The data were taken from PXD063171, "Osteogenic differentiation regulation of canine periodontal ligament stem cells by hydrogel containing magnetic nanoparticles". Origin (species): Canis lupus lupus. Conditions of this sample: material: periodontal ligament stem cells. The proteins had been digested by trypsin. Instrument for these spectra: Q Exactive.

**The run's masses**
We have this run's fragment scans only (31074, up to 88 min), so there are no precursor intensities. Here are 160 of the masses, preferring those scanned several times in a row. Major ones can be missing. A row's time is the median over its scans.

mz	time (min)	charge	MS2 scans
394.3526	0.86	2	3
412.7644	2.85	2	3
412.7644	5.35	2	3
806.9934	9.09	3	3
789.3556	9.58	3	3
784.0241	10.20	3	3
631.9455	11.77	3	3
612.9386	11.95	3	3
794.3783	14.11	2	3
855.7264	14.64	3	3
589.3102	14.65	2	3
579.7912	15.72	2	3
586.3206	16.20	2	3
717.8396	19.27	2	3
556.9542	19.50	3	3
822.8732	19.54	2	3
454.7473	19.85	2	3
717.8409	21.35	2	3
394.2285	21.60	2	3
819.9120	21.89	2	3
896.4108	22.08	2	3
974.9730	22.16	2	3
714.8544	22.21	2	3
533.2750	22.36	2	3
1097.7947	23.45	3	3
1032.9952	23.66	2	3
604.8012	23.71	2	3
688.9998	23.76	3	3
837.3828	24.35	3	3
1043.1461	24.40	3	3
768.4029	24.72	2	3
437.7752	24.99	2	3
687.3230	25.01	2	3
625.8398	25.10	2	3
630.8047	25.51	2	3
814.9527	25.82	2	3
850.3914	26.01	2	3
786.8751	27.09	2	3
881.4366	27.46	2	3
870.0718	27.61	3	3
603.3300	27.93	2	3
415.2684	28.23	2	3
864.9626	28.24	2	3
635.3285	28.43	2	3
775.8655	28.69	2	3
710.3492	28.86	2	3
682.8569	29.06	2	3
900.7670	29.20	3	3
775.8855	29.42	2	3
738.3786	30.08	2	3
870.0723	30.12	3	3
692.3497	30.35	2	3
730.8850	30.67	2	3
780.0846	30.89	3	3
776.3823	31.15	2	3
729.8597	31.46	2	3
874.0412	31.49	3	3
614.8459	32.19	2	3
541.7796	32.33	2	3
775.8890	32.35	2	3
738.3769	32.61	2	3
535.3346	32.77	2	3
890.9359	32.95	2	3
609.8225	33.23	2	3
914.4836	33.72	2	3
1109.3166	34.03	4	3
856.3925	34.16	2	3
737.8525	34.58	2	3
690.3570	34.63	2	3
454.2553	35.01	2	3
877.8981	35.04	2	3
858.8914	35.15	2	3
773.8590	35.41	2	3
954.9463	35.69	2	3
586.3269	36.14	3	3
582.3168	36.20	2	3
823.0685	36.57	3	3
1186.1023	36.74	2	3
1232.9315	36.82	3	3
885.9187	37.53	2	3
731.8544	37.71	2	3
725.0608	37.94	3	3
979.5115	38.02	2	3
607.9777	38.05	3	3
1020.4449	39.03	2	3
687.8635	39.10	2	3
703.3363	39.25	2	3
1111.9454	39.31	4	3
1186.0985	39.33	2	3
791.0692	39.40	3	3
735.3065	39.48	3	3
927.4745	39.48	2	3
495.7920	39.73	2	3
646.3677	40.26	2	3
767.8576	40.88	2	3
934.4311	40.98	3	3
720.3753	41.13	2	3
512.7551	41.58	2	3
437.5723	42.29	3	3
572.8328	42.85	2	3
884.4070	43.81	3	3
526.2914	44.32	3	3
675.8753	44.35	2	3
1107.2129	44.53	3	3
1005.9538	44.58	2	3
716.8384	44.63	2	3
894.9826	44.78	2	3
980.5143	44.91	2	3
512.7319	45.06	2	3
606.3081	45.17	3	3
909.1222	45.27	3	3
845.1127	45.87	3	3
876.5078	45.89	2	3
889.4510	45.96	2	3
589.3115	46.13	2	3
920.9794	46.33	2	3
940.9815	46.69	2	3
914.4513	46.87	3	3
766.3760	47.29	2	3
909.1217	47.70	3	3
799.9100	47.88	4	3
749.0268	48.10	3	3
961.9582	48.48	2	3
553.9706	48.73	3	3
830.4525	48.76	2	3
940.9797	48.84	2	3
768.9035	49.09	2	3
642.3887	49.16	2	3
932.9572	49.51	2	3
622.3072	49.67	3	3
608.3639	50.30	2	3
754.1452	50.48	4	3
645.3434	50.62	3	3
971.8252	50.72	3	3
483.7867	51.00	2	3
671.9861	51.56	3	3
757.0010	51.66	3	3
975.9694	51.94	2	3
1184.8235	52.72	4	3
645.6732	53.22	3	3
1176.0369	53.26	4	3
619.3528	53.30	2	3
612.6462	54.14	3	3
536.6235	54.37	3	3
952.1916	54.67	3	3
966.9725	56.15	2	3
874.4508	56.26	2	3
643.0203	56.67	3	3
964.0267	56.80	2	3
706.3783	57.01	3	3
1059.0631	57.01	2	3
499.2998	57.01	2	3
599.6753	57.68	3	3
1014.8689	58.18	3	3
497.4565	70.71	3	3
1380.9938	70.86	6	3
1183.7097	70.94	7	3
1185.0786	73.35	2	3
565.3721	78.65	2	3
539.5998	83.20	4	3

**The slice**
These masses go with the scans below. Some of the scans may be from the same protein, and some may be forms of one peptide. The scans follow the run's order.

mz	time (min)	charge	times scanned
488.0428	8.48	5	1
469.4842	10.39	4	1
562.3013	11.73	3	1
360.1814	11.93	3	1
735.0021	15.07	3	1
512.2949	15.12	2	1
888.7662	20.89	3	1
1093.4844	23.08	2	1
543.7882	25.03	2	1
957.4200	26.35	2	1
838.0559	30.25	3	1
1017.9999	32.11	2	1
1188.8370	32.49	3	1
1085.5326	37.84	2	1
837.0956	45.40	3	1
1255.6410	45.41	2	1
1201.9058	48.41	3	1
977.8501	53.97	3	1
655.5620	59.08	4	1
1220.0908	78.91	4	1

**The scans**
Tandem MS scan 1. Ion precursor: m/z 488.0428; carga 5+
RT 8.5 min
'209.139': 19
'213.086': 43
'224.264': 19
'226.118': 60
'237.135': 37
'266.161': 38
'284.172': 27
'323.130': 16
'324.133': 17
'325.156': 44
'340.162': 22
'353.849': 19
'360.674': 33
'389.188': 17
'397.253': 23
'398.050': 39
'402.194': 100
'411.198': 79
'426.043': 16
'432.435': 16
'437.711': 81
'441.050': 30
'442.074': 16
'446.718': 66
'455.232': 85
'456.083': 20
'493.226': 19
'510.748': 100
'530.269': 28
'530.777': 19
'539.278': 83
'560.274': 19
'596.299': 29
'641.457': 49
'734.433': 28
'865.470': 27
ID: HVSTHSATAQPQNPDMTHVIHK - firm, 99%
Protein: Endoplasmic reticulum-Golgi intermediate compartment protein (A0A8C0LWC8)
Fragment ions:
'209.139': 19 a2
'213.086': 43 internal PD
'224.264': 19 none
'226.118': 60 internal QP
'237.135': 37 b2
'266.161': 38 y2-18
'284.172': 27 y2
'323.130': 16 none
'324.133': 17 none
'325.156': 44 b6^2
'340.162': 22 internal PQN
'353.849': 19 none
'360.674': 33 b7^2
'389.188': 17 none
'397.253': 23 y3
'398.050': 39 none
'402.194': 100 b8-18^2
'411.198': 79 b8^2
'426.043': 16 none
'432.435': 16 none
'437.711': 81 b9-18^2
'441.050': 30 none
'442.074': 16 none
'446.718': 66 b9^2
'455.232': 85 none
'456.083': 20 none
'493.226': 19 none
'510.748': 100 b10^2
'530.269': 28 y9-18^2
'530.777': 19 none
'539.278': 83 y9^2
'560.274': 19 none
'596.299': 29 y10^2
'641.457': 49 none
'734.433': 28 y6
'865.470': 27 y7

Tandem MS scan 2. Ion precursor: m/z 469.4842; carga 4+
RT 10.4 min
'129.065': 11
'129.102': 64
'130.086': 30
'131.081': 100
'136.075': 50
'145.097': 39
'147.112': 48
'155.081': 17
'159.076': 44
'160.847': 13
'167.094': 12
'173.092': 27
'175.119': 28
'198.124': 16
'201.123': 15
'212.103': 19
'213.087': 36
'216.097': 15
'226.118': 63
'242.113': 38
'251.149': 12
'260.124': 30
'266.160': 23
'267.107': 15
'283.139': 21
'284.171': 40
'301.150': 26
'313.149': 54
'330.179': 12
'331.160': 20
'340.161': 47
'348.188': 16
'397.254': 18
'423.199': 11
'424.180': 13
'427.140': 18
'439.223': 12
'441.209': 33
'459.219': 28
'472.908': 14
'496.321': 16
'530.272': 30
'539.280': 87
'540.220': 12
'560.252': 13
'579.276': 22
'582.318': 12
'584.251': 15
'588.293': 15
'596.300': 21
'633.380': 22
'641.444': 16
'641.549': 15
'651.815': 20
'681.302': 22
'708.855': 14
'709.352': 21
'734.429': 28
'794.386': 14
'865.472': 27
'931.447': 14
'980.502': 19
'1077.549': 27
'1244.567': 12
Relative to scan 1, this peptide measures about 561.27 Da lighter. Recurring here: scan 1's y2, y3, y6, y7, y9^2 and y10^2.
ID: SATAQPQNPDMTHVIHK - firm, 99%
Protein: Endoplasmic reticulum-Golgi intermediate compartment protein (A0A8C0LWC8)
Fragment ions:
'129.065': 11 none
'129.102': 64 y1-18
'130.086': 30 y1-17
'131.081': 100 a2
'136.075': 50 none
'145.097': 39 internal AT-28
'147.112': 48 y1
'155.081': 17 internal AT-18
'159.076': 44 b2
'160.847': 13 none
'167.094': 12 none
'173.092': 27 internal AT
'175.119': 28 none
'198.124': 16 internal QP-28
'201.123': 15 none
'212.103': 19 internal NP
'213.087': 36 internal PD
'216.097': 15 none
'226.118': 63 internal QP
'242.113': 38 b3-18
'251.149': 12 internal IH
'260.124': 30 b3
'266.160': 23 y2-18
'267.107': 15 none
'283.139': 21 internal TAQ-18
'284.171': 40 y2
'301.150': 26 internal TAQ
'313.149': 54 b4-18
'330.179': 12 none
'331.160': 20 b4
'340.161': 47 internal PQN
'348.188': 16 none
'397.254': 18 y3
'423.199': 11 none
'424.180': 13 none
'427.140': 18 none
'439.223': 12 none
'441.209': 33 b5-18
'459.219': 28 b5
'472.908': 14 y12^3
'496.321': 16 y4
'530.272': 30 y9-18^2
'539.280': 87 y9^2
'540.220': 12 none
'560.252': 13 none
'579.276': 22 none
'582.318': 12 none
'584.251': 15 none
'588.293': 15 none
'596.300': 21 y10^2
'633.380': 22 y5
'641.444': 16 none
'641.549': 15 none
'651.815': 20 y11-17^2
'681.302': 22 b13-18^2
'708.855': 14 y12^2
'709.352': 21 y12^2 M+1
'734.429': 28 y6
'794.386': 14 none
'865.472': 27 y7
'931.447': 14 none
'980.502': 19 y8
'1077.549': 27 y9
'1244.567': 12 none

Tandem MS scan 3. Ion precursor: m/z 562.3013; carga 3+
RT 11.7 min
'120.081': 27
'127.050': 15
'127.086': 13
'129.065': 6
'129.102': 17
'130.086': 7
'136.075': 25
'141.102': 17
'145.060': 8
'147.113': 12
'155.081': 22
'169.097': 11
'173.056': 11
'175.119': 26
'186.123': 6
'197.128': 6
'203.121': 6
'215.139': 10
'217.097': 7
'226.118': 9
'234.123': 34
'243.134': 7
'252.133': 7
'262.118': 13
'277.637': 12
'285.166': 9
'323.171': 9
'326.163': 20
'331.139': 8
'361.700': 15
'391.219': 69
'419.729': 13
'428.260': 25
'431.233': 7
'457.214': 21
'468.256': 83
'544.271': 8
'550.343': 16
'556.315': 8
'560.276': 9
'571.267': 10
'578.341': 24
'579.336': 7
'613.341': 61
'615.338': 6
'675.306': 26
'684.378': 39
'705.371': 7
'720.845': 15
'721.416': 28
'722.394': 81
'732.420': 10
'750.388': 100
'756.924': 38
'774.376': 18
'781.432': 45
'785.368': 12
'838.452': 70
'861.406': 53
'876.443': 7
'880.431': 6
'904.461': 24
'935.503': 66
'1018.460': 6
ID: GDAGRPPVPGPAGQGPVR - firm, 99%
Protein: AHNAK nucleoprotein 2 (A0A8C0MAN8)
Fragment ions:
'120.081': 27 none
'127.050': 15 none
'127.086': 13 internal PG-28
'129.065': 6 internal AG
'129.102': 17 none
'130.086': 7 none
'136.075': 25 none
'141.102': 17 internal PA-28
'145.060': 8 a2
'147.113': 12 none
'155.081': 22 internal PG
'169.097': 11 internal PA
'173.056': 11 b2
'175.119': 26 y1
'186.123': 6 y3^2
'197.128': 6 internal PV
'203.121': 6 none
'215.139': 10 none
'217.097': 7 none
'226.118': 9 internal GPA
'234.123': 34 none
'243.134': 7 none
'252.133': 7 internal PGP
'262.118': 13 none
'277.637': 12 b6^2
'285.166': 9 internal AGR
'323.171': 9 internal PGPA
'326.163': 20 b7^2
'331.139': 8 none
'361.700': 15 none
'391.219': 69 y8^2
'419.729': 13 y9^2
'428.260': 25 y4
'431.233': 7 none
'457.214': 21 b5
'468.256': 83 y10^2
'544.271': 8 none
'550.343': 16 none
'556.315': 8 y5
'560.276': 9 none
'571.267': 10 none
'578.341': 24 none
'579.336': 7 none
'613.341': 61 y6
'615.338': 6 none
'675.306': 26 none
'684.378': 39 y7
'705.371': 7 none
'720.845': 15 none
'721.416': 28 none
'722.394': 81 a8
'732.420': 10 none
'750.388': 100 b8
'756.924': 38 y16^2
'774.376': 18 none
'781.432': 45 y8
'785.368': 12 none
'838.452': 70 y9
'861.406': 53 none
'876.443': 7 none
'880.431': 6 none
'904.461': 24 b10
'935.503': 66 y10
'1018.460': 6 none

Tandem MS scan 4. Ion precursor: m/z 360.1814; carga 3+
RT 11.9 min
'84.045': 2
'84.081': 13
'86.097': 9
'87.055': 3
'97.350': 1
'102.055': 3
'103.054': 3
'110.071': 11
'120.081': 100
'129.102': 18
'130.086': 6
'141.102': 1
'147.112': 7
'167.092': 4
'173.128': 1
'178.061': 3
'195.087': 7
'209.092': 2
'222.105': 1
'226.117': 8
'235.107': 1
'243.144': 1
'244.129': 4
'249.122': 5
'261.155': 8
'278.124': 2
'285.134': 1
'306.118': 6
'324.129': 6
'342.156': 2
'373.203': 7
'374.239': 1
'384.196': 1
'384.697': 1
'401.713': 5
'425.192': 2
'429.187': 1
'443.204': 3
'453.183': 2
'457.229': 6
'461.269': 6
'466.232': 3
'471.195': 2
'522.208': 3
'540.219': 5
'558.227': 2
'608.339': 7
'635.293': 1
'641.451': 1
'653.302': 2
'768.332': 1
ID: FEGHFSINK - firm, 99%
Protein: Endoplasmic reticulum-Golgi intermediate compartment protein (A0A8C0LWC8)
Fragment ions:
'84.045': 2 imm(E-18)
'84.081': 13 imm(K-17)
'86.097': 9 imm(L/I)
'87.055': 3 imm(N)
'97.350': 1 none
'102.055': 3 imm(E)
'103.054': 3 none
'110.071': 11 imm(H)
'120.081': 100 imm(F)
'129.102': 18 y1-18
'130.086': 6 y1-17
'141.102': 1 none
'147.112': 7 y1
'167.092': 4 internal GH-28
'173.128': 1 none
'178.061': 3 none
'195.087': 7 internal GH
'209.092': 2 none
'222.105': 1 none
'226.117': 8 none
'235.107': 1 internal FS
'243.144': 1 y2-18
'244.129': 4 y2-17
'249.122': 5 a2
'261.155': 8 y2
'278.124': 2 none
'285.134': 1 internal HF
'306.118': 6 internal EGH-18
'324.129': 6 internal EGH
'342.156': 2 internal GHF
'373.203': 7 y6^2
'374.239': 1 y3
'384.196': 1 none
'384.697': 1 none
'401.713': 5 y7^2
'425.192': 2 none
'429.187': 1 internal GHFS
'443.204': 3 a4
'453.183': 2 b4-18
'457.229': 6 y8-18^2
'461.269': 6 y4
'466.232': 3 y8^2
'471.195': 2 b4
'522.208': 3 none
'540.219': 5 none
'558.227': 2 none
'608.339': 7 y5
'635.293': 1 none
'641.451': 1 none
'653.302': 2 none
'768.332': 1 none

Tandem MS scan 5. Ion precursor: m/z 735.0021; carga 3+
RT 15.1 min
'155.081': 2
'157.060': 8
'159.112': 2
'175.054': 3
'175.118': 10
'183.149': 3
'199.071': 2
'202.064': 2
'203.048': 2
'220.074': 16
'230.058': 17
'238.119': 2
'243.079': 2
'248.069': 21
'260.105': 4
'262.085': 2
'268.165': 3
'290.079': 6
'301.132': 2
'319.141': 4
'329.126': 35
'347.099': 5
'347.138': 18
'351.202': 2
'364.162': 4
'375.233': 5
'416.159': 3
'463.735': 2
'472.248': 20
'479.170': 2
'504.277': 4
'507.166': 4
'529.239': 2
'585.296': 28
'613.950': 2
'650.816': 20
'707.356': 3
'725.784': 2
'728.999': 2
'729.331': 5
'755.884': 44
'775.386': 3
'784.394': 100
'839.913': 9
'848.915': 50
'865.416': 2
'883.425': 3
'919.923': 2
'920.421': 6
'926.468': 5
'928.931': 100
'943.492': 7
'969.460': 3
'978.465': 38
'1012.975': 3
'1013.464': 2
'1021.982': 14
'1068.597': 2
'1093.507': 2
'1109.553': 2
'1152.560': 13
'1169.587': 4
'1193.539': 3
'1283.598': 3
ID: C(+57.02)SVC(+57.02)EGPIMPEPGREETVR - firm, 99%
Protein: Zyxin (ZYX, A0A8C0Q2X9)
Fragment ions:
'155.081': 2 internal GP
'157.060': 8 none
'159.112': 2 none
'175.054': 3 none
'175.118': 10 y1
'183.149': 3 none
'199.071': 2 none
'202.064': 2 none
'203.048': 2 none
'220.074': 16 a2
'230.058': 17 b2-18
'238.119': 2 none
'243.079': 2 none
'248.069': 21 b2
'260.105': 4 internal VC(+57.02)
'262.085': 2 internal C(+57.02)E-28
'268.165': 3 internal GPI
'290.079': 6 internal C(+57.02)E
'301.132': 2 none
'319.141': 4 a3
'329.126': 35 b3-18
'347.099': 5 internal C(+57.02)EG
'347.138': 18 b3
'351.202': 2 none
'364.162': 4 none
'375.233': 5 y3
'416.159': 3 none
'463.735': 2 y8-17^2
'472.248': 20 y8^2
'479.170': 2 a4
'504.277': 4 y4
'507.166': 4 b4
'529.239': 2 none
'585.296': 28 y10^2
'613.950': 2 none
'650.816': 20 y11^2
'707.356': 3 y12^2
'725.784': 2 none
'728.999': 2 precursor-18^3
'729.331': 5 precursor-18^3 M+1
'755.884': 44 y13^2
'775.386': 3 y14-18^2
'784.394': 100 y14^2
'839.913': 9 y15-18^2
'848.915': 50 y15^2
'865.416': 2 none
'883.425': 3 none
'919.923': 2 y16-18^2
'920.421': 6 y16-17^2
'926.468': 5 y8-17
'928.931': 100 y16^2
'943.492': 7 y8
'969.460': 3 y17-18^2
'978.465': 38 y17^2
'1012.975': 3 y18-18^2
'1013.464': 2 y18-17^2
'1021.982': 14 y18^2
'1068.597': 2 none
'1093.507': 2 none
'1109.553': 2 none
'1152.560': 13 y10-17
'1169.587': 4 y10
'1193.539': 3 none
'1283.598': 3 y11-17

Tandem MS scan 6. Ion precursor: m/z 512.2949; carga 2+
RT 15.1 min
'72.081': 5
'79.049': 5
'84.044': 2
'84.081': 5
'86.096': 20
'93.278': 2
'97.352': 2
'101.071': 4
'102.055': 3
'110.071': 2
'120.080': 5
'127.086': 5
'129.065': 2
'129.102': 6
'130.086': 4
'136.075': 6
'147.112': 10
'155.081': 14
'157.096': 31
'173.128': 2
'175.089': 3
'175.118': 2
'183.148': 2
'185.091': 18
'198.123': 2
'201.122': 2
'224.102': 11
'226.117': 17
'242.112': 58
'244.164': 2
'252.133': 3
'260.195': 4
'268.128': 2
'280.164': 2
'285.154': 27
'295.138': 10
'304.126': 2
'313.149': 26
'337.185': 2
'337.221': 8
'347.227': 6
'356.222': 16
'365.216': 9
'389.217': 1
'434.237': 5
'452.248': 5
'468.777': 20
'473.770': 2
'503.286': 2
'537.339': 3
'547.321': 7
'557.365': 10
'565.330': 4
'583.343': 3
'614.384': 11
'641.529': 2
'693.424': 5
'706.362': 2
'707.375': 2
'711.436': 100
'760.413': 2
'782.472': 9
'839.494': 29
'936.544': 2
ID: SPGAPGPLSLK - firm, 99%
Protein: Zyxin (ZYX, A0A8C0Q2X9)
Fragment ions:
'72.081': 5 none
'79.049': 5 none
'84.044': 2 none
'84.081': 5 imm(K-17)
'86.096': 20 imm(L/I)
'93.278': 2 none
'97.352': 2 none
'101.071': 4 internal GA-28
'102.055': 3 none
'110.071': 2 none
'120.080': 5 none
'127.086': 5 internal PG-28
'129.065': 2 internal GA
'129.102': 6 y1-18
'130.086': 4 y1-17
'136.075': 6 none
'147.112': 10 y1
'155.081': 14 internal PG
'157.096': 31 a2
'173.128': 2 internal LS-28
'175.089': 3 none
'175.118': 2 none
'183.148': 2 none
'185.091': 18 b2
'198.123': 2 none
'201.122': 2 internal LS
'224.102': 11 b3-18
'226.117': 17 internal PGA
'242.112': 58 b3
'244.164': 2 none
'252.133': 3 internal PGP
'260.195': 4 y2
'268.128': 2 none
'280.164': 2 none
'285.154': 27 a4
'295.138': 10 b4-18
'304.126': 2 none
'313.149': 26 b4
'337.185': 2 none
'337.221': 8 none
'347.227': 6 y3
'356.222': 16 y7^2
'365.216': 9 internal PGPL
'389.217': 1 none
'434.237': 5 none
'452.248': 5 internal PGPLS
'468.777': 20 y10^2
'473.770': 2 none
'503.286': 2 precursor-18^2
'537.339': 3 none
'547.321': 7 none
'557.365': 10 y5
'565.330': 4 internal PGPLSL
'583.343': 3 none
'614.384': 11 y6
'641.529': 2 none
'693.424': 5 y7-18
'706.362': 2 none
'707.375': 2 none
'711.436': 100 y7
'760.413': 2 none
'782.472': 9 y8
'839.494': 29 y9
'936.544': 2 y10

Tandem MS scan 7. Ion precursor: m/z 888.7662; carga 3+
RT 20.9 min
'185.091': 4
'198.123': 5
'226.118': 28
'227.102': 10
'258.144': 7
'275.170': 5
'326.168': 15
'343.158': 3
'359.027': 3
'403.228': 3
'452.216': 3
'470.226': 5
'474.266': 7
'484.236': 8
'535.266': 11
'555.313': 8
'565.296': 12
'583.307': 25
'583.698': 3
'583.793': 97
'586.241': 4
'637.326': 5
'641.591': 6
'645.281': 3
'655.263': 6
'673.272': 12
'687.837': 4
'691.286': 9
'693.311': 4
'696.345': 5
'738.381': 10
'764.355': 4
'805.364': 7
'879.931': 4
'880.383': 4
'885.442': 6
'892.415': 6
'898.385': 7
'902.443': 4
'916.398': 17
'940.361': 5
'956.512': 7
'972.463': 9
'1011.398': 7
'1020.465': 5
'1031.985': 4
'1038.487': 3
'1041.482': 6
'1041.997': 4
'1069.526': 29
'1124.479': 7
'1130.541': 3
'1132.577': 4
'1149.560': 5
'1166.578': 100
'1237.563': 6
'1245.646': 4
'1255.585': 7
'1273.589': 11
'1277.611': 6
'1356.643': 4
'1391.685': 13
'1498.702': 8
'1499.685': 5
ID: LGSPEVPSSSSTGSPQPPSFTYAQQK - firm, 99%
Protein: Zyxin (ZYX, A0A8C0Q2X9)
Fragment ions:
'185.091': 4 internal SP
'198.123': 5 internal PQ-28
'226.118': 28 internal PQ
'227.102': 10 internal PE
'258.144': 7 b3
'275.170': 5 y2
'326.168': 15 internal PEV
'343.158': 3 internal TGSP
'359.027': 3 none
'403.228': 3 y3
'452.216': 3 none
'470.226': 5 none
'474.266': 7 y4
'484.236': 8 b5
'535.266': 11 y9^2
'555.313': 8 a6
'565.296': 12 b6-18
'583.307': 25 b6
'583.698': 3 none
'583.793': 97 y10^2
'586.241': 4 none
'637.326': 5 y5
'641.591': 6 none
'645.281': 3 none
'655.263': 6 none
'673.272': 12 none
'687.837': 4 y12-17^2
'691.286': 9 none
'693.311': 4 none
'696.345': 5 y12^2
'738.381': 10 y6
'764.355': 4 none
'805.364': 7 none
'879.931': 4 none
'880.383': 4 none
'885.442': 6 y7
'892.415': 6 none
'898.385': 7 none
'902.443': 4 none
'916.398': 17 none
'940.361': 5 none
'956.512': 7 none
'972.463': 9 y8
'1011.398': 7 none
'1020.465': 5 none
'1031.985': 4 none
'1038.487': 3 none
'1041.482': 6 y20^2
'1041.997': 4 none
'1069.526': 29 y9
'1124.479': 7 none
'1130.541': 3 none
'1132.577': 4 none
'1149.560': 5 y10-17
'1166.578': 100 y10
'1237.563': 6 none
'1245.646': 4 none
'1255.585': 7 b14-18
'1273.589': 11 b14
'1277.611': 6 y11-17
'1356.643': 4 none
'1391.685': 13 y12
'1498.702': 8 b16
'1499.685': 5 none

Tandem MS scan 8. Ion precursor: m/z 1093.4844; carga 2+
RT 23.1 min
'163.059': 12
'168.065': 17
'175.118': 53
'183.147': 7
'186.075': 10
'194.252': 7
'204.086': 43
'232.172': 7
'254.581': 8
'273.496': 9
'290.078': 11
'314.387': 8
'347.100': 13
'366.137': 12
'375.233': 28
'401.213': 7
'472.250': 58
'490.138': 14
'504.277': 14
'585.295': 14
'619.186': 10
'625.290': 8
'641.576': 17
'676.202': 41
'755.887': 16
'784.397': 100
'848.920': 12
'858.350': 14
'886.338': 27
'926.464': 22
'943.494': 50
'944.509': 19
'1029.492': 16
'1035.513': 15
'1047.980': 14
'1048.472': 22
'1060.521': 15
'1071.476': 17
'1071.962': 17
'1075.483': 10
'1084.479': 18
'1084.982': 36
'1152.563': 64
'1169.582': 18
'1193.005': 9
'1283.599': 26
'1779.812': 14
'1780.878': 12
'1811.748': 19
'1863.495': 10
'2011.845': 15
Relative to scan 5, the neutral mass is about 17.03 Da lighter. Recurring here: scan 5's y3, y4, y8, y10, y10^2, y13^2, y14^2 and y15^2. Moved by the same mass: that scan's b4 to 490.14.
ID: C(+39.99)SVC(+57.02)EGPIMPEPGREETVR - fair, 70%
Protein: Zyxin (ZYX, A0A8C0Q2X9), if the peptide is right
Fragment ions:
'163.059': 12 none
'168.065': 17 none
'175.118': 53 y1
'183.147': 7 none
'186.075': 10 none
'194.252': 7 none
'204.086': 43 none
'232.172': 7 none
'254.581': 8 none
'273.496': 9 none
'290.078': 11 internal C(+57.02)E
'314.387': 8 none
'347.100': 13 internal C(+57.02)EG
'366.137': 12 none
'375.233': 28 y3
'401.213': 7 none
'472.250': 58 none
'490.138': 14 b4
'504.277': 14 y4
'585.295': 14 y10^2
'619.186': 10 b5
'625.290': 8 none
'641.576': 17 none
'676.202': 41 b6
'755.887': 16 y13^2
'784.397': 100 y14^2
'848.920': 12 y15^2
'858.350': 14 none
'886.338': 27 b8
'926.464': 22 y8-17
'943.494': 50 y8
'944.509': 19 none
'1029.492': 16 none
'1035.513': 15 none
'1047.980': 14 none
'1048.472': 22 none
'1060.521': 15 none
'1071.476': 17 none
'1071.962': 17 none
'1075.483': 10 none
'1084.479': 18 precursor-18^2
'1084.982': 36 precursor-17^2
'1152.563': 64 y10-17
'1169.582': 18 y10
'1193.005': 9 none
'1283.599': 26 y11-17
'1779.812': 14 none
'1780.878': 12 none
'1811.748': 19 b16
'1863.495': 10 none
'2011.845': 15 b18

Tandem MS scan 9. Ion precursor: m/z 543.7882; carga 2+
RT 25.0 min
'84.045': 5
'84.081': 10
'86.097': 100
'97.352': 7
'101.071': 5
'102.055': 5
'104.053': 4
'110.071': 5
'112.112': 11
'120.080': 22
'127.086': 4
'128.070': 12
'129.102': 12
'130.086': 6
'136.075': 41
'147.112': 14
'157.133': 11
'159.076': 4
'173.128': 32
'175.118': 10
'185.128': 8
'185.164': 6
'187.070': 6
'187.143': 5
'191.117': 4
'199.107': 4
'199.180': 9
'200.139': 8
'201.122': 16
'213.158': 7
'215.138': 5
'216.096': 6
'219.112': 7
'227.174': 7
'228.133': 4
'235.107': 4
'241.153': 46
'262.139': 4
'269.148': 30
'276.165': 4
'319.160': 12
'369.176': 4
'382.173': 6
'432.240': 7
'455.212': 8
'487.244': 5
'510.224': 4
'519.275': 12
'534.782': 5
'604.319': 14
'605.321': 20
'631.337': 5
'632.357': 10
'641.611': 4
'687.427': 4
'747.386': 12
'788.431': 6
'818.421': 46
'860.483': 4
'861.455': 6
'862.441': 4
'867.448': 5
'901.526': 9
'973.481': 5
ID: unidentified

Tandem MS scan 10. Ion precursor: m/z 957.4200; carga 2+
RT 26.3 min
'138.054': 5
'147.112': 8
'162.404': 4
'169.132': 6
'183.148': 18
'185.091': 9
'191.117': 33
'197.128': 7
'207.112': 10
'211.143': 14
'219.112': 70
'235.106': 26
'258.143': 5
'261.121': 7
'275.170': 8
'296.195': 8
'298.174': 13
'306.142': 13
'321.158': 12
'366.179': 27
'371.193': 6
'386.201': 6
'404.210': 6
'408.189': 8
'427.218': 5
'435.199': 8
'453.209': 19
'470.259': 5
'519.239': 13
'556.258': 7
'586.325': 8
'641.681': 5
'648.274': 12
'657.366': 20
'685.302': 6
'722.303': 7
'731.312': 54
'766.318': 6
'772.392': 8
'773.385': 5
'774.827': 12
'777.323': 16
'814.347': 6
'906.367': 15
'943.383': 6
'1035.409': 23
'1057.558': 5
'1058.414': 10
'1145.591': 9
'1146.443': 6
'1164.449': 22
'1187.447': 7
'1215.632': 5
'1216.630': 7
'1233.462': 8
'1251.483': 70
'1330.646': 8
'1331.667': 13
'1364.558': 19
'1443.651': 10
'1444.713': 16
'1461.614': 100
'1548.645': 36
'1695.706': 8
ID: FAFSPLSEEEEEDEQK - firm, 99%
Protein: Transmembrane protein 87A (TMEM87A, A0A8C0P778)
Fragment ions:
'138.054': 5 none
'147.112': 8 y1
'162.404': 4 none
'169.132': 6 none
'183.148': 18 internal PL-28
'185.091': 9 internal SP
'191.117': 33 a2
'197.128': 7 none
'207.112': 10 internal FS-28
'211.143': 14 internal PL
'219.112': 70 b2
'235.106': 26 internal FS
'258.143': 5 y2-17
'261.121': 7 none
'275.170': 8 y2
'296.195': 8 none
'298.174': 13 internal SPL
'306.142': 13 internal AFS
'321.158': 12 none
'366.179': 27 b3
'371.193': 6 none
'386.201': 6 y3-18
'404.210': 6 y3
'408.189': 8 none
'427.218': 5 internal PLSE
'435.199': 8 b4-18
'453.209': 19 b4
'470.259': 5 none
'519.239': 13 y4
'556.258': 7 internal PLSEE
'586.325': 8 none
'641.681': 5 none
'648.274': 12 y5
'657.366': 20 none
'685.302': 6 internal PLSEEE
'722.303': 7 y12-18^2
'731.312': 54 y12^2
'766.318': 6 y13-17^2
'772.392': 8 none
'773.385': 5 none
'774.827': 12 y13^2
'777.323': 16 y6
'814.347': 6 none
'906.367': 15 y7
'943.383': 6 none
'1035.409': 23 y8
'1057.558': 5 none
'1058.414': 10 none
'1145.591': 9 none
'1146.443': 6 y9-18
'1164.449': 22 y9
'1187.447': 7 none
'1215.632': 5 none
'1216.630': 7 none
'1233.462': 8 y10-18
'1251.483': 70 y10
'1330.646': 8 none
'1331.667': 13 none
'1364.558': 19 y11
'1443.651': 10 none
'1444.713': 16 none
'1461.614': 100 y12
'1548.645': 36 y13
'1695.706': 8 y14
Probable second peptide in the scan: SSPVVIDASTAIDAPSNLR (2+, m/z 957.00): b4 371.19, b5 470.26, y5 586.33, y6 657.37, y7 772.39, y10 1057.56, y12 1215.63, y13 1330.65

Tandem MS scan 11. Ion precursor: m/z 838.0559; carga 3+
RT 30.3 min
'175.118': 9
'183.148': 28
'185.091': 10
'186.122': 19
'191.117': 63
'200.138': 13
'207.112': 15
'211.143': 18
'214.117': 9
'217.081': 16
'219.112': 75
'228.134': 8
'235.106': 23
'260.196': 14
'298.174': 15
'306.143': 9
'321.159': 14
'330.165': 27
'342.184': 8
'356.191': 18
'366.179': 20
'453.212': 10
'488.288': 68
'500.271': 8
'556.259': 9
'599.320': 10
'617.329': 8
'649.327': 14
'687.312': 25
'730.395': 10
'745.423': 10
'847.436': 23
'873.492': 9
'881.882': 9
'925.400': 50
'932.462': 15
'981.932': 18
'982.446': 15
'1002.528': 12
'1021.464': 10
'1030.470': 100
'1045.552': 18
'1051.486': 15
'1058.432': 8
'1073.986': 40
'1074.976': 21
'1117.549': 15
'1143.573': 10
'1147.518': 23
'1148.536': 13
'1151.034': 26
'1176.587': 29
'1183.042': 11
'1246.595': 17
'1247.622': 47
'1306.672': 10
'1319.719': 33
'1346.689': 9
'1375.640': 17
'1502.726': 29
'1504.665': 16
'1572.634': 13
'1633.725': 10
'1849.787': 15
Relative to scan 10, this peptide measures about 598.32 Da heavier. Shared peaks include scan 10's b2, b3 and b4. Moved by the same mass: that scan's y1 to 745.42 (y6 here), y2 to 873.49 (y7 here), y3 to 1002.53 (y8 here), y4 to 1117.55 (y9 here), y5 to 1246.60 (y10 here).
ID: FAFSPLSEEEEEDEQKEPMLK - firm, 99%
Protein: Transmembrane protein 87A (TMEM87A, A0A8C0P778)
Fragment ions:
'175.118': 9 none
'183.148': 28 internal PL-28
'185.091': 10 internal SP
'186.122': 19 none
'191.117': 63 a2
'200.138': 13 none
'207.112': 15 internal FS-28
'211.143': 18 internal PL
'214.117': 9 none
'217.081': 16 internal SE
'219.112': 75 b2
'228.134': 8 none
'235.106': 23 internal FS
'260.196': 14 y2
'298.174': 15 internal SPL
'306.143': 9 internal AFS
'321.159': 14 none
'330.165': 27 internal LSE
'342.184': 8 internal PML
'356.191': 18 none
'366.179': 20 b3
'453.212': 10 b4
'488.288': 68 y4
'500.271': 8 none
'556.259': 9 internal PLSEE
'599.320': 10 y5-18
'617.329': 8 y5
'649.327': 14 none
'687.312': 25 none
'730.395': 10 none
'745.423': 10 y6
'847.436': 23 none
'873.492': 9 y7
'881.882': 9 y14^2
'925.400': 50 y15^2
'932.462': 15 none
'981.932': 18 y16^2
'982.446': 15 none
'1002.528': 12 y8
'1021.464': 10 y17-18^2
'1030.470': 100 y17^2
'1045.552': 18 none
'1051.486': 15 none
'1058.432': 8 none
'1073.986': 40 y18^2
'1074.976': 21 none
'1117.549': 15 y9
'1143.573': 10 none
'1147.518': 23 y19^2
'1148.536': 13 none
'1151.034': 26 none
'1176.587': 29 none
'1183.042': 11 y20^2
'1246.595': 17 y10
'1247.622': 47 none
'1306.672': 10 none
'1319.719': 33 none
'1346.689': 9 none
'1375.640': 17 y11
'1502.726': 29 none
'1504.665': 16 y12
'1572.634': 13 none
'1633.725': 10 y13
'1849.787': 15 y15

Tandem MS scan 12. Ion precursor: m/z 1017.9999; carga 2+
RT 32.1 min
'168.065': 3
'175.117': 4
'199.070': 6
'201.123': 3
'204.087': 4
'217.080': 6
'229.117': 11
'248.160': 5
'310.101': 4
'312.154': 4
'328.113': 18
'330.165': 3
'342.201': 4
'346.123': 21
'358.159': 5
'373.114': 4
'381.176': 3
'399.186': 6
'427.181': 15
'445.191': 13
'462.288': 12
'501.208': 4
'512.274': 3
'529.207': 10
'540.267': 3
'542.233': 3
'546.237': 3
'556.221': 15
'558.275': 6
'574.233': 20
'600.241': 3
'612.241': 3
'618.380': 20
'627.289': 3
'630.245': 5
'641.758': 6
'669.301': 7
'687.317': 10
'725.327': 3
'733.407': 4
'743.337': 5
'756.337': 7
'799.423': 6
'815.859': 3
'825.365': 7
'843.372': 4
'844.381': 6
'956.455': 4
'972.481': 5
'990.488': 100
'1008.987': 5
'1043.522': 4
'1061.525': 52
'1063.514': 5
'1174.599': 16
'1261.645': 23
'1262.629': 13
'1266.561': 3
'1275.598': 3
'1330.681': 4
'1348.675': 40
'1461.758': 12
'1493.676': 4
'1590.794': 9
ID: ESEVEISSLAPC(+57.02)DGVTLTK - firm, 99%
Protein: AHNAK nucleoprotein 2 (A0A8C0MAN8)
Fragment ions:
'168.065': 3 none
'175.117': 4 none
'199.070': 6 b2-18
'201.123': 3 internal IS
'204.087': 4 none
'217.080': 6 b2
'229.117': 11 internal EV
'248.160': 5 y2
'310.101': 4 none
'312.154': 4 internal EIS-18
'328.113': 18 b3-18
'330.165': 3 internal EIS
'342.201': 4 internal VEI
'346.123': 21 b3
'358.159': 5 internal EVE
'373.114': 4 internal PC(+57.02)D
'381.176': 3 none
'399.186': 6 none
'427.181': 15 b4-18
'445.191': 13 b4
'462.288': 12 y4
'501.208': 4 none
'512.274': 3 none
'529.207': 10 internal PC(+57.02)DGV
'540.267': 3 none
'542.233': 3 none
'546.237': 3 a5
'556.221': 15 b5-18
'558.275': 6 none
'574.233': 20 b5
'600.241': 3 none
'612.241': 3 none
'618.380': 20 y6
'627.289': 3 none
'630.245': 5 none
'641.758': 6 none
'669.301': 7 b6-18
'687.317': 10 b6
'725.327': 3 none
'733.407': 4 y7
'743.337': 5 none
'756.337': 7 b7-18
'799.423': 6 none
'815.859': 3 none
'825.365': 7 none
'843.372': 4 b8-18
'844.381': 6 none
'956.455': 4 b9-18
'972.481': 5 y9-18
'990.488': 100 y9
'1008.987': 5 precursor-18^2
'1043.522': 4 y10-18
'1061.525': 52 y10
'1063.514': 5 none
'1174.599': 16 y11
'1261.645': 23 y12
'1262.629': 13 none
'1266.561': 3 none
'1275.598': 3 none
'1330.681': 4 none
'1348.675': 40 y13
'1461.758': 12 y14
'1493.676': 4 none
'1590.794': 9 y15

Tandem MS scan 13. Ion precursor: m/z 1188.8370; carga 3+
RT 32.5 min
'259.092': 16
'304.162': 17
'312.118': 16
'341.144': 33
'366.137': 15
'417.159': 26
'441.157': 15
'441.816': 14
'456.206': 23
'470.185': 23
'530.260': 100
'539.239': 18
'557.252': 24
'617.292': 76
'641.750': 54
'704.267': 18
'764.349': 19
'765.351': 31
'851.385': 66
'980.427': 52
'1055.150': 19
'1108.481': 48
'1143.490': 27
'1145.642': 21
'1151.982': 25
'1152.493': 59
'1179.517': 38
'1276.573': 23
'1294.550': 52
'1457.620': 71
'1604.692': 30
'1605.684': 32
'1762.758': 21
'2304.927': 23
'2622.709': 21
ID: SAEEEASPTEQTPQDEAGTFYDAQESFSPEER as its M+2 isotope - good, 90%
Protein: AHNAK nucleoprotein 2 (A0A8C0MAN8)
Fragment ions:
'259.092': 16 internal EE
'304.162': 17 y2
'312.118': 16 none
'341.144': 33 internal PQD
'366.137': 15 none
'417.159': 26 b4
'441.157': 15 none
'441.816': 14 none
'456.206': 23 internal PTEQ
'470.185': 23 internal PQDE
'530.260': 100 y4
'539.239': 18 none
'557.252': 24 internal PTEQT
'617.292': 76 y5
'641.750': 54 none
'704.267': 18 b7
'764.349': 19 y6
'765.351': 31 y6 M+1
'851.385': 66 y7
'980.427': 52 y8
'1055.150': 19 none
'1108.481': 48 y9
'1143.490': 27 y20-17^2
'1145.642': 21 none
'1151.982': 25 y20^2
'1152.493': 59 y20^2 M+1
'1179.517': 38 y10
'1276.573': 23 none
'1294.550': 52 y11
'1457.620': 71 y12
'1604.692': 30 y13
'1605.684': 32 y13 M+1
'1762.758': 21 y15
'2304.927': 23 none
'2622.709': 21 none

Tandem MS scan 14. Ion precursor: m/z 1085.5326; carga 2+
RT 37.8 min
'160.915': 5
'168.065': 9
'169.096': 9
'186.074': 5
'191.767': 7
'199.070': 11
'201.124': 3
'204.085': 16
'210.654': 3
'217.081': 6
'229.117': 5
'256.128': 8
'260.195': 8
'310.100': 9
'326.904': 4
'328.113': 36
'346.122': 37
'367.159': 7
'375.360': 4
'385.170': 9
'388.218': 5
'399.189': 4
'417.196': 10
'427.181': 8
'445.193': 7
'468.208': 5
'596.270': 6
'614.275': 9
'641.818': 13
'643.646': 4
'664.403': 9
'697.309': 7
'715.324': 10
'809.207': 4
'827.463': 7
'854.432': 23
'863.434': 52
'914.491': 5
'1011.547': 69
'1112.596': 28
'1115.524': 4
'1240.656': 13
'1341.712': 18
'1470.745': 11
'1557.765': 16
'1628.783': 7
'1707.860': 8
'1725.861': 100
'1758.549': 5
ID: ESEVPASETQTPSYGFSLLK - firm, 99%
Protein: AHNAK nucleoprotein 2 (A0A8C0MAN8)
Fragment ions:
'160.915': 5 none
'168.065': 9 none
'169.096': 9 internal PA
'186.074': 5 none
'191.767': 7 none
'199.070': 11 b2-18
'201.124': 3 internal SL
'204.085': 16 none
'210.654': 3 none
'217.081': 6 b2
'229.117': 5 internal EV
'256.128': 8 internal PAS
'260.195': 8 y2
'310.100': 9 none
'326.904': 4 none
'328.113': 36 b3-18
'346.122': 37 b3
'367.159': 7 none
'375.360': 4 none
'385.170': 9 internal PASE
'388.218': 5 none
'399.189': 4 none
'417.196': 10 a4
'427.181': 8 b4-18
'445.193': 7 b4
'468.208': 5 none
'596.270': 6 none
'614.275': 9 internal PASETQ
'641.818': 13 none
'643.646': 4 none
'664.403': 9 y6
'697.309': 7 none
'715.324': 10 none
'809.207': 4 none
'827.463': 7 y7
'854.432': 23 y16-18^2
'863.434': 52 y16^2
'914.491': 5 y8
'1011.547': 69 y9
'1112.596': 28 y10
'1115.524': 4 none
'1240.656': 13 y11
'1341.712': 18 y12
'1470.745': 11 y13
'1557.765': 16 y14
'1628.783': 7 none
'1707.860': 8 y16-18
'1725.861': 100 y16
'1758.549': 5 none

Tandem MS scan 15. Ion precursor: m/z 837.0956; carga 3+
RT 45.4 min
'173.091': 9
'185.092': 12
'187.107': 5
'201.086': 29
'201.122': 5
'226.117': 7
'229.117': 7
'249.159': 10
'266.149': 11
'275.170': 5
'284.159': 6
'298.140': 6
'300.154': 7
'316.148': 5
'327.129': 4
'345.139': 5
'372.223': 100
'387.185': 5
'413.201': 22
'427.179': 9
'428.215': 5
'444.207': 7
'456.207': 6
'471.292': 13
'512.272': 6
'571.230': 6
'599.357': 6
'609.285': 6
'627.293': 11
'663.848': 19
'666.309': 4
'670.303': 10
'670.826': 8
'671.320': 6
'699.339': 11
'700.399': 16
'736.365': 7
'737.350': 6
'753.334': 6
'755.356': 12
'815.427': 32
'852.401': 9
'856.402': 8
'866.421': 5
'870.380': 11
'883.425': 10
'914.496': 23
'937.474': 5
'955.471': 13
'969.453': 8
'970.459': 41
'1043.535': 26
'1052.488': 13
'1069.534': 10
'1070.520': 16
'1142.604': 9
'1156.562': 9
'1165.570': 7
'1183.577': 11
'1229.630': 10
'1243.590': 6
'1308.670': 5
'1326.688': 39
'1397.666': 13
ID: AEVSGPDVDVTLPSVEVDTQVPGAK - firm, 99%
Protein: AHNAK nucleoprotein 2 (A0A8C0MAN8)
Fragment ions:
'173.091': 9 a2
'185.092': 12 internal PS
'187.107': 5 internal VS
'201.086': 29 b2
'201.122': 5 y2-17
'226.117': 7 internal PGA
'229.117': 7 internal EV
'249.159': 10 none
'266.149': 11 internal PSV-18
'275.170': 5 y3
'284.159': 6 internal PSV
'298.140': 6 internal EVS-18
'300.154': 7 b3
'316.148': 5 internal EVS
'327.129': 4 internal DTQ-18
'345.139': 5 internal DTQ
'372.223': 100 y4
'387.185': 5 b4
'413.201': 22 internal PSVE
'427.179': 9 internal PDVD
'428.215': 5 none
'444.207': 7 b5
'456.207': 6 none
'471.292': 13 y5
'512.272': 6 internal PSVEV
'571.230': 6 none
'599.357': 6 y6
'609.285': 6 none
'627.293': 11 internal PDVDVT
'663.848': 19 y13^2
'666.309': 4 none
'670.303': 10 none
'670.826': 8 none
'671.320': 6 none
'699.339': 11 none
'700.399': 16 y7
'736.365': 7 none
'737.350': 6 b8-18
'753.334': 6 none
'755.356': 12 b8
'815.427': 32 y8
'852.401': 9 none
'856.402': 8 none
'866.421': 5 none
'870.380': 11 b9
'883.425': 10 none
'914.496': 23 y9
'937.474': 5 none
'955.471': 13 none
'969.453': 8 b10
'970.459': 41 none
'1043.535': 26 y10
'1052.488': 13 b11-18
'1069.534': 10 none
'1070.520': 16 none
'1142.604': 9 y11
'1156.562': 9 none
'1165.570': 7 b12-18
'1183.577': 11 b12
'1229.630': 10 y12
'1243.590': 6 none
'1308.670': 5 y13-18
'1326.688': 39 y13
'1397.666': 13 none
Probable second peptide in the scan: LYGPSSVSFAEDFVR (2+, m/z 837.41): y6 736.37, y7 883.43, y8 970.46, y9 1069.53, y10 1156.56, y11 1243.59, y13 1397.67

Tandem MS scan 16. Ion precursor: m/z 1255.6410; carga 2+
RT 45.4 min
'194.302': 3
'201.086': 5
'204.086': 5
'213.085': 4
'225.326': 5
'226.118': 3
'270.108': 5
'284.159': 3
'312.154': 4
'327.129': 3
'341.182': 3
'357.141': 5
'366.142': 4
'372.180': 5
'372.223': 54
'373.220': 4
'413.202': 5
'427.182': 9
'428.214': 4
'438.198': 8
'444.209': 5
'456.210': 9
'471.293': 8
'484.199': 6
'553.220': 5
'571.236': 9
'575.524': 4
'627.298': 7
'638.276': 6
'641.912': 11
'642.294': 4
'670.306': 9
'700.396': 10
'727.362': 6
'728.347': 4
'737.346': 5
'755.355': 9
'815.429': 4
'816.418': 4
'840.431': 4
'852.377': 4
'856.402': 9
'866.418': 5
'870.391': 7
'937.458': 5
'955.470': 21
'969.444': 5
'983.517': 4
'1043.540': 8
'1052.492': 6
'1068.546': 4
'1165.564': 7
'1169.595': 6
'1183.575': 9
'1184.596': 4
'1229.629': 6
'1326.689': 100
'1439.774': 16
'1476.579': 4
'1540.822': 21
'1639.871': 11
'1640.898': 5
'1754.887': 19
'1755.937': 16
ID: AEVSGPDVDVTLPSVEVDTQVPGAK as its M+1 isotope - firm, 98%
Protein: AHNAK nucleoprotein 2 (A0A8C0MAN8)
Fragment ions:
'194.302': 3 none
'201.086': 5 b2
'204.086': 5 none
'213.085': 4 internal PD
'225.326': 5 none
'226.118': 3 internal PGA
'270.108': 5 internal GPD
'284.159': 3 internal PSV
'312.154': 4 internal PDV
'327.129': 3 none
'341.182': 3 internal VSGP
'357.141': 5 internal SGPD
'366.142': 4 none
'372.180': 5 none
'372.223': 54 y4
'373.220': 4 none
'413.202': 5 internal PSVE
'427.182': 9 internal PDVD
'428.214': 4 none
'438.198': 8 none
'444.209': 5 b5
'456.210': 9 none
'471.293': 8 y5
'484.199': 6 none
'553.220': 5 none
'571.236': 9 none
'575.524': 4 none
'627.298': 7 internal PDVDVT
'638.276': 6 b7-18
'641.912': 11 none
'642.294': 4 none
'670.306': 9 none
'700.396': 10 y7
'727.362': 6 a8
'728.347': 4 none
'737.346': 5 b8-18
'755.355': 9 b8
'815.429': 4 y8
'816.418': 4 none
'840.431': 4 none
'852.377': 4 b9-18
'856.402': 9 none
'866.418': 5 none
'870.391': 7 b9
'937.458': 5 none
'955.470': 21 none
'969.444': 5 b10
'983.517': 4 none
'1043.540': 8 y10
'1052.492': 6 b11-18
'1068.546': 4 none
'1165.564': 7 b12-18
'1169.595': 6 none
'1183.575': 9 b12
'1184.596': 4 none
'1229.629': 6 y12
'1326.689': 100 y13
'1439.774': 16 y14
'1476.579': 4 none
'1540.822': 21 y15
'1639.871': 11 y16
'1640.898': 5 none
'1754.887': 19 none
'1755.937': 16 none

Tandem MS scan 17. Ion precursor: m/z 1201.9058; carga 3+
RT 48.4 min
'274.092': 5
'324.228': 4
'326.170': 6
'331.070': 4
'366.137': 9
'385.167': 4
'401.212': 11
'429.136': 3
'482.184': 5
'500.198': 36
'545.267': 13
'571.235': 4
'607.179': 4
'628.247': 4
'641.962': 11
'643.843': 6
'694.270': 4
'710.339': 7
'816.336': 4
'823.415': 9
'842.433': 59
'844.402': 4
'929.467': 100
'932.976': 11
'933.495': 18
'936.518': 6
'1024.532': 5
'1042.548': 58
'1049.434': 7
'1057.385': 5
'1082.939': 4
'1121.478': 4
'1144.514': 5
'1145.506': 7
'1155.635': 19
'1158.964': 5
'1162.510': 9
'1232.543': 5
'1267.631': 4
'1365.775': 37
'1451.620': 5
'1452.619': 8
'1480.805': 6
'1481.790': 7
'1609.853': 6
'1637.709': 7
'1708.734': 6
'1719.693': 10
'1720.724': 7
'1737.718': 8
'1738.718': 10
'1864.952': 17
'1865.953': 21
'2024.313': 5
ID: ESGLGDSSTSQLC(+57.02)GEGTAPSAEDPLLLSPTVGSPER as its M+2 isotope - good, 90%
Protein: AHNAK nucleoprotein 2 (A0A8C0MAN8)
Fragment ions:
'274.092': 5 none
'324.228': 4 internal PLL
'326.170': 6 internal DPL
'331.070': 4 none
'366.137': 9 none
'385.167': 4 none
'401.212': 11 y3
'429.136': 3 none
'482.184': 5 none
'500.198': 36 internal PSAED
'545.267': 13 y5
'571.235': 4 none
'607.179': 4 none
'628.247': 4 b7-18
'641.962': 11 none
'643.843': 6 none
'694.270': 4 none
'710.339': 7 none
'816.336': 4 b9-18
'823.415': 9 none
'842.433': 59 y8
'844.402': 4 none
'929.467': 100 y9
'932.976': 11 y18^2
'933.495': 18 none
'936.518': 6 none
'1024.532': 5 y10-18
'1042.548': 58 y10
'1049.434': 7 b11
'1057.385': 5 none
'1082.939': 4 none
'1121.478': 4 none
'1144.514': 5 b12-18
'1145.506': 7 b12-17
'1155.635': 19 y11
'1158.964': 5 none
'1162.510': 9 b12
'1232.543': 5 none
'1267.631': 4 none
'1365.775': 37 y13
'1451.620': 5 none
'1452.619': 8 none
'1480.805': 6 y14
'1481.790': 7 none
'1609.853': 6 y15
'1637.709': 7 none
'1708.734': 6 none
'1719.693': 10 b18-18
'1720.724': 7 none
'1737.718': 8 b18
'1738.718': 10 b18 M+1
'1864.952': 17 y18
'1865.953': 21 y18 M+1
'2024.313': 5 none

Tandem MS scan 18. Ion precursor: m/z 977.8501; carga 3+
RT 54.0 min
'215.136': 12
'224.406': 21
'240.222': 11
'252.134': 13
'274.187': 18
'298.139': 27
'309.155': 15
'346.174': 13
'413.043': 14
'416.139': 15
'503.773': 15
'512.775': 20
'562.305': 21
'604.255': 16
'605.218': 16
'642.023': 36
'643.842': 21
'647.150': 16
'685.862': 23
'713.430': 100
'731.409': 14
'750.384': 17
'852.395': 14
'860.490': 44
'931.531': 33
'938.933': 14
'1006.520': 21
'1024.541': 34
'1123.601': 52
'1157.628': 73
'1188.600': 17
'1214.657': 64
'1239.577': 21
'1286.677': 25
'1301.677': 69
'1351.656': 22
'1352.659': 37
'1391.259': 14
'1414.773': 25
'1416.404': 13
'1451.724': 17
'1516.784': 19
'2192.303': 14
ID: QVTVHSTVTAVYTELSGPEAFPTQIVR as its M+1 isotope - good, 90%
Protein: AHNAK nucleoprotein 2 (A0A8C0MAN8)
Fragment ions:
'215.136': 12 none
'224.406': 21 none
'240.222': 11 none
'252.134': 13 none
'274.187': 18 y2
'298.139': 27 internal PEA
'309.155': 15 none
'346.174': 13 internal FPT
'413.043': 14 none
'416.139': 15 none
'503.773': 15 b10-18^2
'512.775': 20 b10^2
'562.305': 21 b11^2
'604.255': 16 none
'605.218': 16 none
'642.023': 36 none
'643.842': 21 b12^2
'647.150': 16 none
'685.862': 23 b13-17^2
'713.430': 100 y6
'731.409': 14 none
'750.384': 17 b14-17^2
'852.395': 14 none
'860.490': 44 y7
'931.531': 33 y8
'938.933': 14 none
'1006.520': 21 b10-18
'1024.541': 34 b10
'1123.601': 52 b11
'1157.628': 73 y10
'1188.600': 17 none
'1214.657': 64 y11
'1239.577': 21 none
'1286.677': 25 b12
'1301.677': 69 y12
'1351.656': 22 none
'1352.659': 37 none
'1391.259': 14 none
'1414.773': 25 y13
'1416.404': 13 none
'1451.724': 17 none
'1516.784': 19 b14
'2192.303': 14 none

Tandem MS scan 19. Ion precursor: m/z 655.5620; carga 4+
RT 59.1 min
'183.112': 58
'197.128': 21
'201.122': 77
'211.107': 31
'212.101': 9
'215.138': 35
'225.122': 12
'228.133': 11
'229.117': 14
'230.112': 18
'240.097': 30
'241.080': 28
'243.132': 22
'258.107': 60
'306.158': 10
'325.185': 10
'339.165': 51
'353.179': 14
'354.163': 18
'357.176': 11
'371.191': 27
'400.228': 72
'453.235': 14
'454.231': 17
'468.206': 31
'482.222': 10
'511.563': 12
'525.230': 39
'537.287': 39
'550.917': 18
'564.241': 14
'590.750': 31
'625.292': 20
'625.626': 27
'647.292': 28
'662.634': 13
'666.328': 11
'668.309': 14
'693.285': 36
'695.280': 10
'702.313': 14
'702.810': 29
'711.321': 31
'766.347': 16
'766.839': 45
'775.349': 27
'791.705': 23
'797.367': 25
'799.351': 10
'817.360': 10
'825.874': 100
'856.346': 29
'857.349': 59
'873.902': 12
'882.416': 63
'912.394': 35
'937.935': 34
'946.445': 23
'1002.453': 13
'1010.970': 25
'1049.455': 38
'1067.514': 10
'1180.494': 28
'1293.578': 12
ID: EVQELEQLTQQLMHDMEHPQR - firm, 99%
Protein: Zyxin (ZYX, A0A8C0Q2X9)
Fragment ions:
'183.112': 58 none
'197.128': 21 internal LT-18
'201.122': 77 a2
'211.107': 31 b2-18
'212.101': 9 internal TQ-18
'215.138': 35 internal LT
'225.122': 12 internal EL-18
'228.133': 11 internal VQ
'229.117': 14 b2
'230.112': 18 internal TQ
'240.097': 30 internal QE-18
'241.080': 28 none
'243.132': 22 internal EL
'258.107': 60 internal QE
'306.158': 10 none
'325.185': 10 none
'339.165': 51 b3-18
'353.179': 14 internal QEL-18
'354.163': 18 none
'357.176': 11 b3
'371.191': 27 internal QEL
'400.228': 72 y3
'453.235': 14 none
'454.231': 17 none
'468.206': 31 b4-18
'482.222': 10 none
'511.563': 12 none
'525.230': 39 y8^2
'537.287': 39 y4
'550.917': 18 y13^3
'564.241': 14 none
'590.750': 31 y9^2
'625.292': 20 none
'625.626': 27 none
'647.292': 28 y10^2
'662.634': 13 none
'666.328': 11 y5
'668.309': 14 none
'693.285': 36 none
'695.280': 10 none
'702.313': 14 y11-18^2
'702.810': 29 y11-17^2
'711.321': 31 y11^2
'766.347': 16 y12-18^2
'766.839': 45 y12-17^2
'775.349': 27 y12^2
'791.705': 23 none
'797.367': 25 y6
'799.351': 10 none
'817.360': 10 y13-17^2
'825.874': 100 y13^2
'856.346': 29 none
'857.349': 59 none
'873.902': 12 y14-17^2
'882.416': 63 y14^2
'912.394': 35 y7
'937.935': 34 y15-17^2
'946.445': 23 y15^2
'1002.453': 13 y16-17^2
'1010.970': 25 y16^2
'1049.455': 38 y8
'1067.514': 10 y17^2
'1180.494': 28 y9
'1293.578': 12 y10

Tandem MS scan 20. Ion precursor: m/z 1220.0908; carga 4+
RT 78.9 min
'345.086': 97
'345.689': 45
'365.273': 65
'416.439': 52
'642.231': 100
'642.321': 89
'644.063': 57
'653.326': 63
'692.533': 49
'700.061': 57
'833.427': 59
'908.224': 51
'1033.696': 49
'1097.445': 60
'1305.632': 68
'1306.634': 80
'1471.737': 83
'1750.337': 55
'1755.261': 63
ID: no reliable match

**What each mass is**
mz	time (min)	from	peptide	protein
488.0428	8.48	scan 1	HVSTHSATAQPQNPDMTHVIHK	Endoplasmic reticulum-Golgi intermediate compartment protein (A0A8C0LWC8)
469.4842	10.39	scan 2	SATAQPQNPDMTHVIHK	Endoplasmic reticulum-Golgi intermediate compartment protein (A0A8C0LWC8)
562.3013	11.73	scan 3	GDAGRPPVPGPAGQGPVR	AHNAK nucleoprotein 2 (A0A8C0MAN8)
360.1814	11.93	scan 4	FEGHFSINK	Endoplasmic reticulum-Golgi intermediate compartment protein (A0A8C0LWC8)
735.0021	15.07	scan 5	C(+57.02)SVC(+57.02)EGPIMPEPGREETVR	ZYX
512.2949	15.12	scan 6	SPGAPGPLSLK	ZYX
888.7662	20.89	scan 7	LGSPEVPSSSSTGSPQPPSFTYAQQK	ZYX
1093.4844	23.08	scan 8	C(+39.99)SVC(+57.02)EGPIMPEPGREETVR (uncertain)	ZYX, if the peptide is right
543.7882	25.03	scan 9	unknown	-
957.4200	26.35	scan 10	FAFSPLSEEEEEDEQK	TMEM87A
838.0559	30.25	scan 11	FAFSPLSEEEEEDEQKEPMLK	TMEM87A
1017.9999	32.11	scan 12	ESEVEISSLAPC(+57.02)DGVTLTK	AHNAK nucleoprotein 2 (A0A8C0MAN8)
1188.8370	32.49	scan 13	SAEEEASPTEQTPQDEAGTFYDAQESFSPEER as its M+2 isotope	AHNAK nucleoprotein 2 (A0A8C0MAN8)
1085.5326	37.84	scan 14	ESEVPASETQTPSYGFSLLK	AHNAK nucleoprotein 2 (A0A8C0MAN8)
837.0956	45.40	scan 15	AEVSGPDVDVTLPSVEVDTQVPGAK	AHNAK nucleoprotein 2 (A0A8C0MAN8)
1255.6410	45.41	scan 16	AEVSGPDVDVTLPSVEVDTQVPGAK as its M+1 isotope	AHNAK nucleoprotein 2 (A0A8C0MAN8)
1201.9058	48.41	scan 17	ESGLGDSSTSQLC(+57.02)GEGTAPSAEDPLLLSPTVGSPER as its M+2 isotope	AHNAK nucleoprotein 2 (A0A8C0MAN8)
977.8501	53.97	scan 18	QVTVHSTVTAVYTELSGPEAFPTQIVR as its M+1 isotope	AHNAK nucleoprotein 2 (A0A8C0MAN8)
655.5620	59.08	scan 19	EVQELEQLTQQLMHDMEHPQR	ZYX
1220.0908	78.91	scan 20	unknown	-

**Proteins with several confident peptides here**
- Scans 1, 2 and 4: 3 peptides of Endoplasmic reticulum-Golgi intermediate compartment protein (A0A8C0LWC8). These scans cover residues 266-274 and 280-301 of its 476 residues.
- Scans 3, 12, 13, 14, 15, 16, 17 and 18: 7 peptides of AHNAK nucleoprotein 2 (A0A8C0MAN8). These scans cover residues 25-49, 117-135, 182-217, 361-378, 496-542 and 730-761 of its 800 residues.
- Scans 5, 6, 7 and 19: 4 peptides of Zyxin (ZYX, A0A8C0Q2X9). These scans cover residues 439-464, 489-520 and 649-667 of its 717 residues. Scan 8 may belong here too.
- Scans 10 and 11: 2 peptides of Transmembrane protein 87A (TMEM87A, A0A8C0P778). These scans cover residues 469-489 of its 555 residues.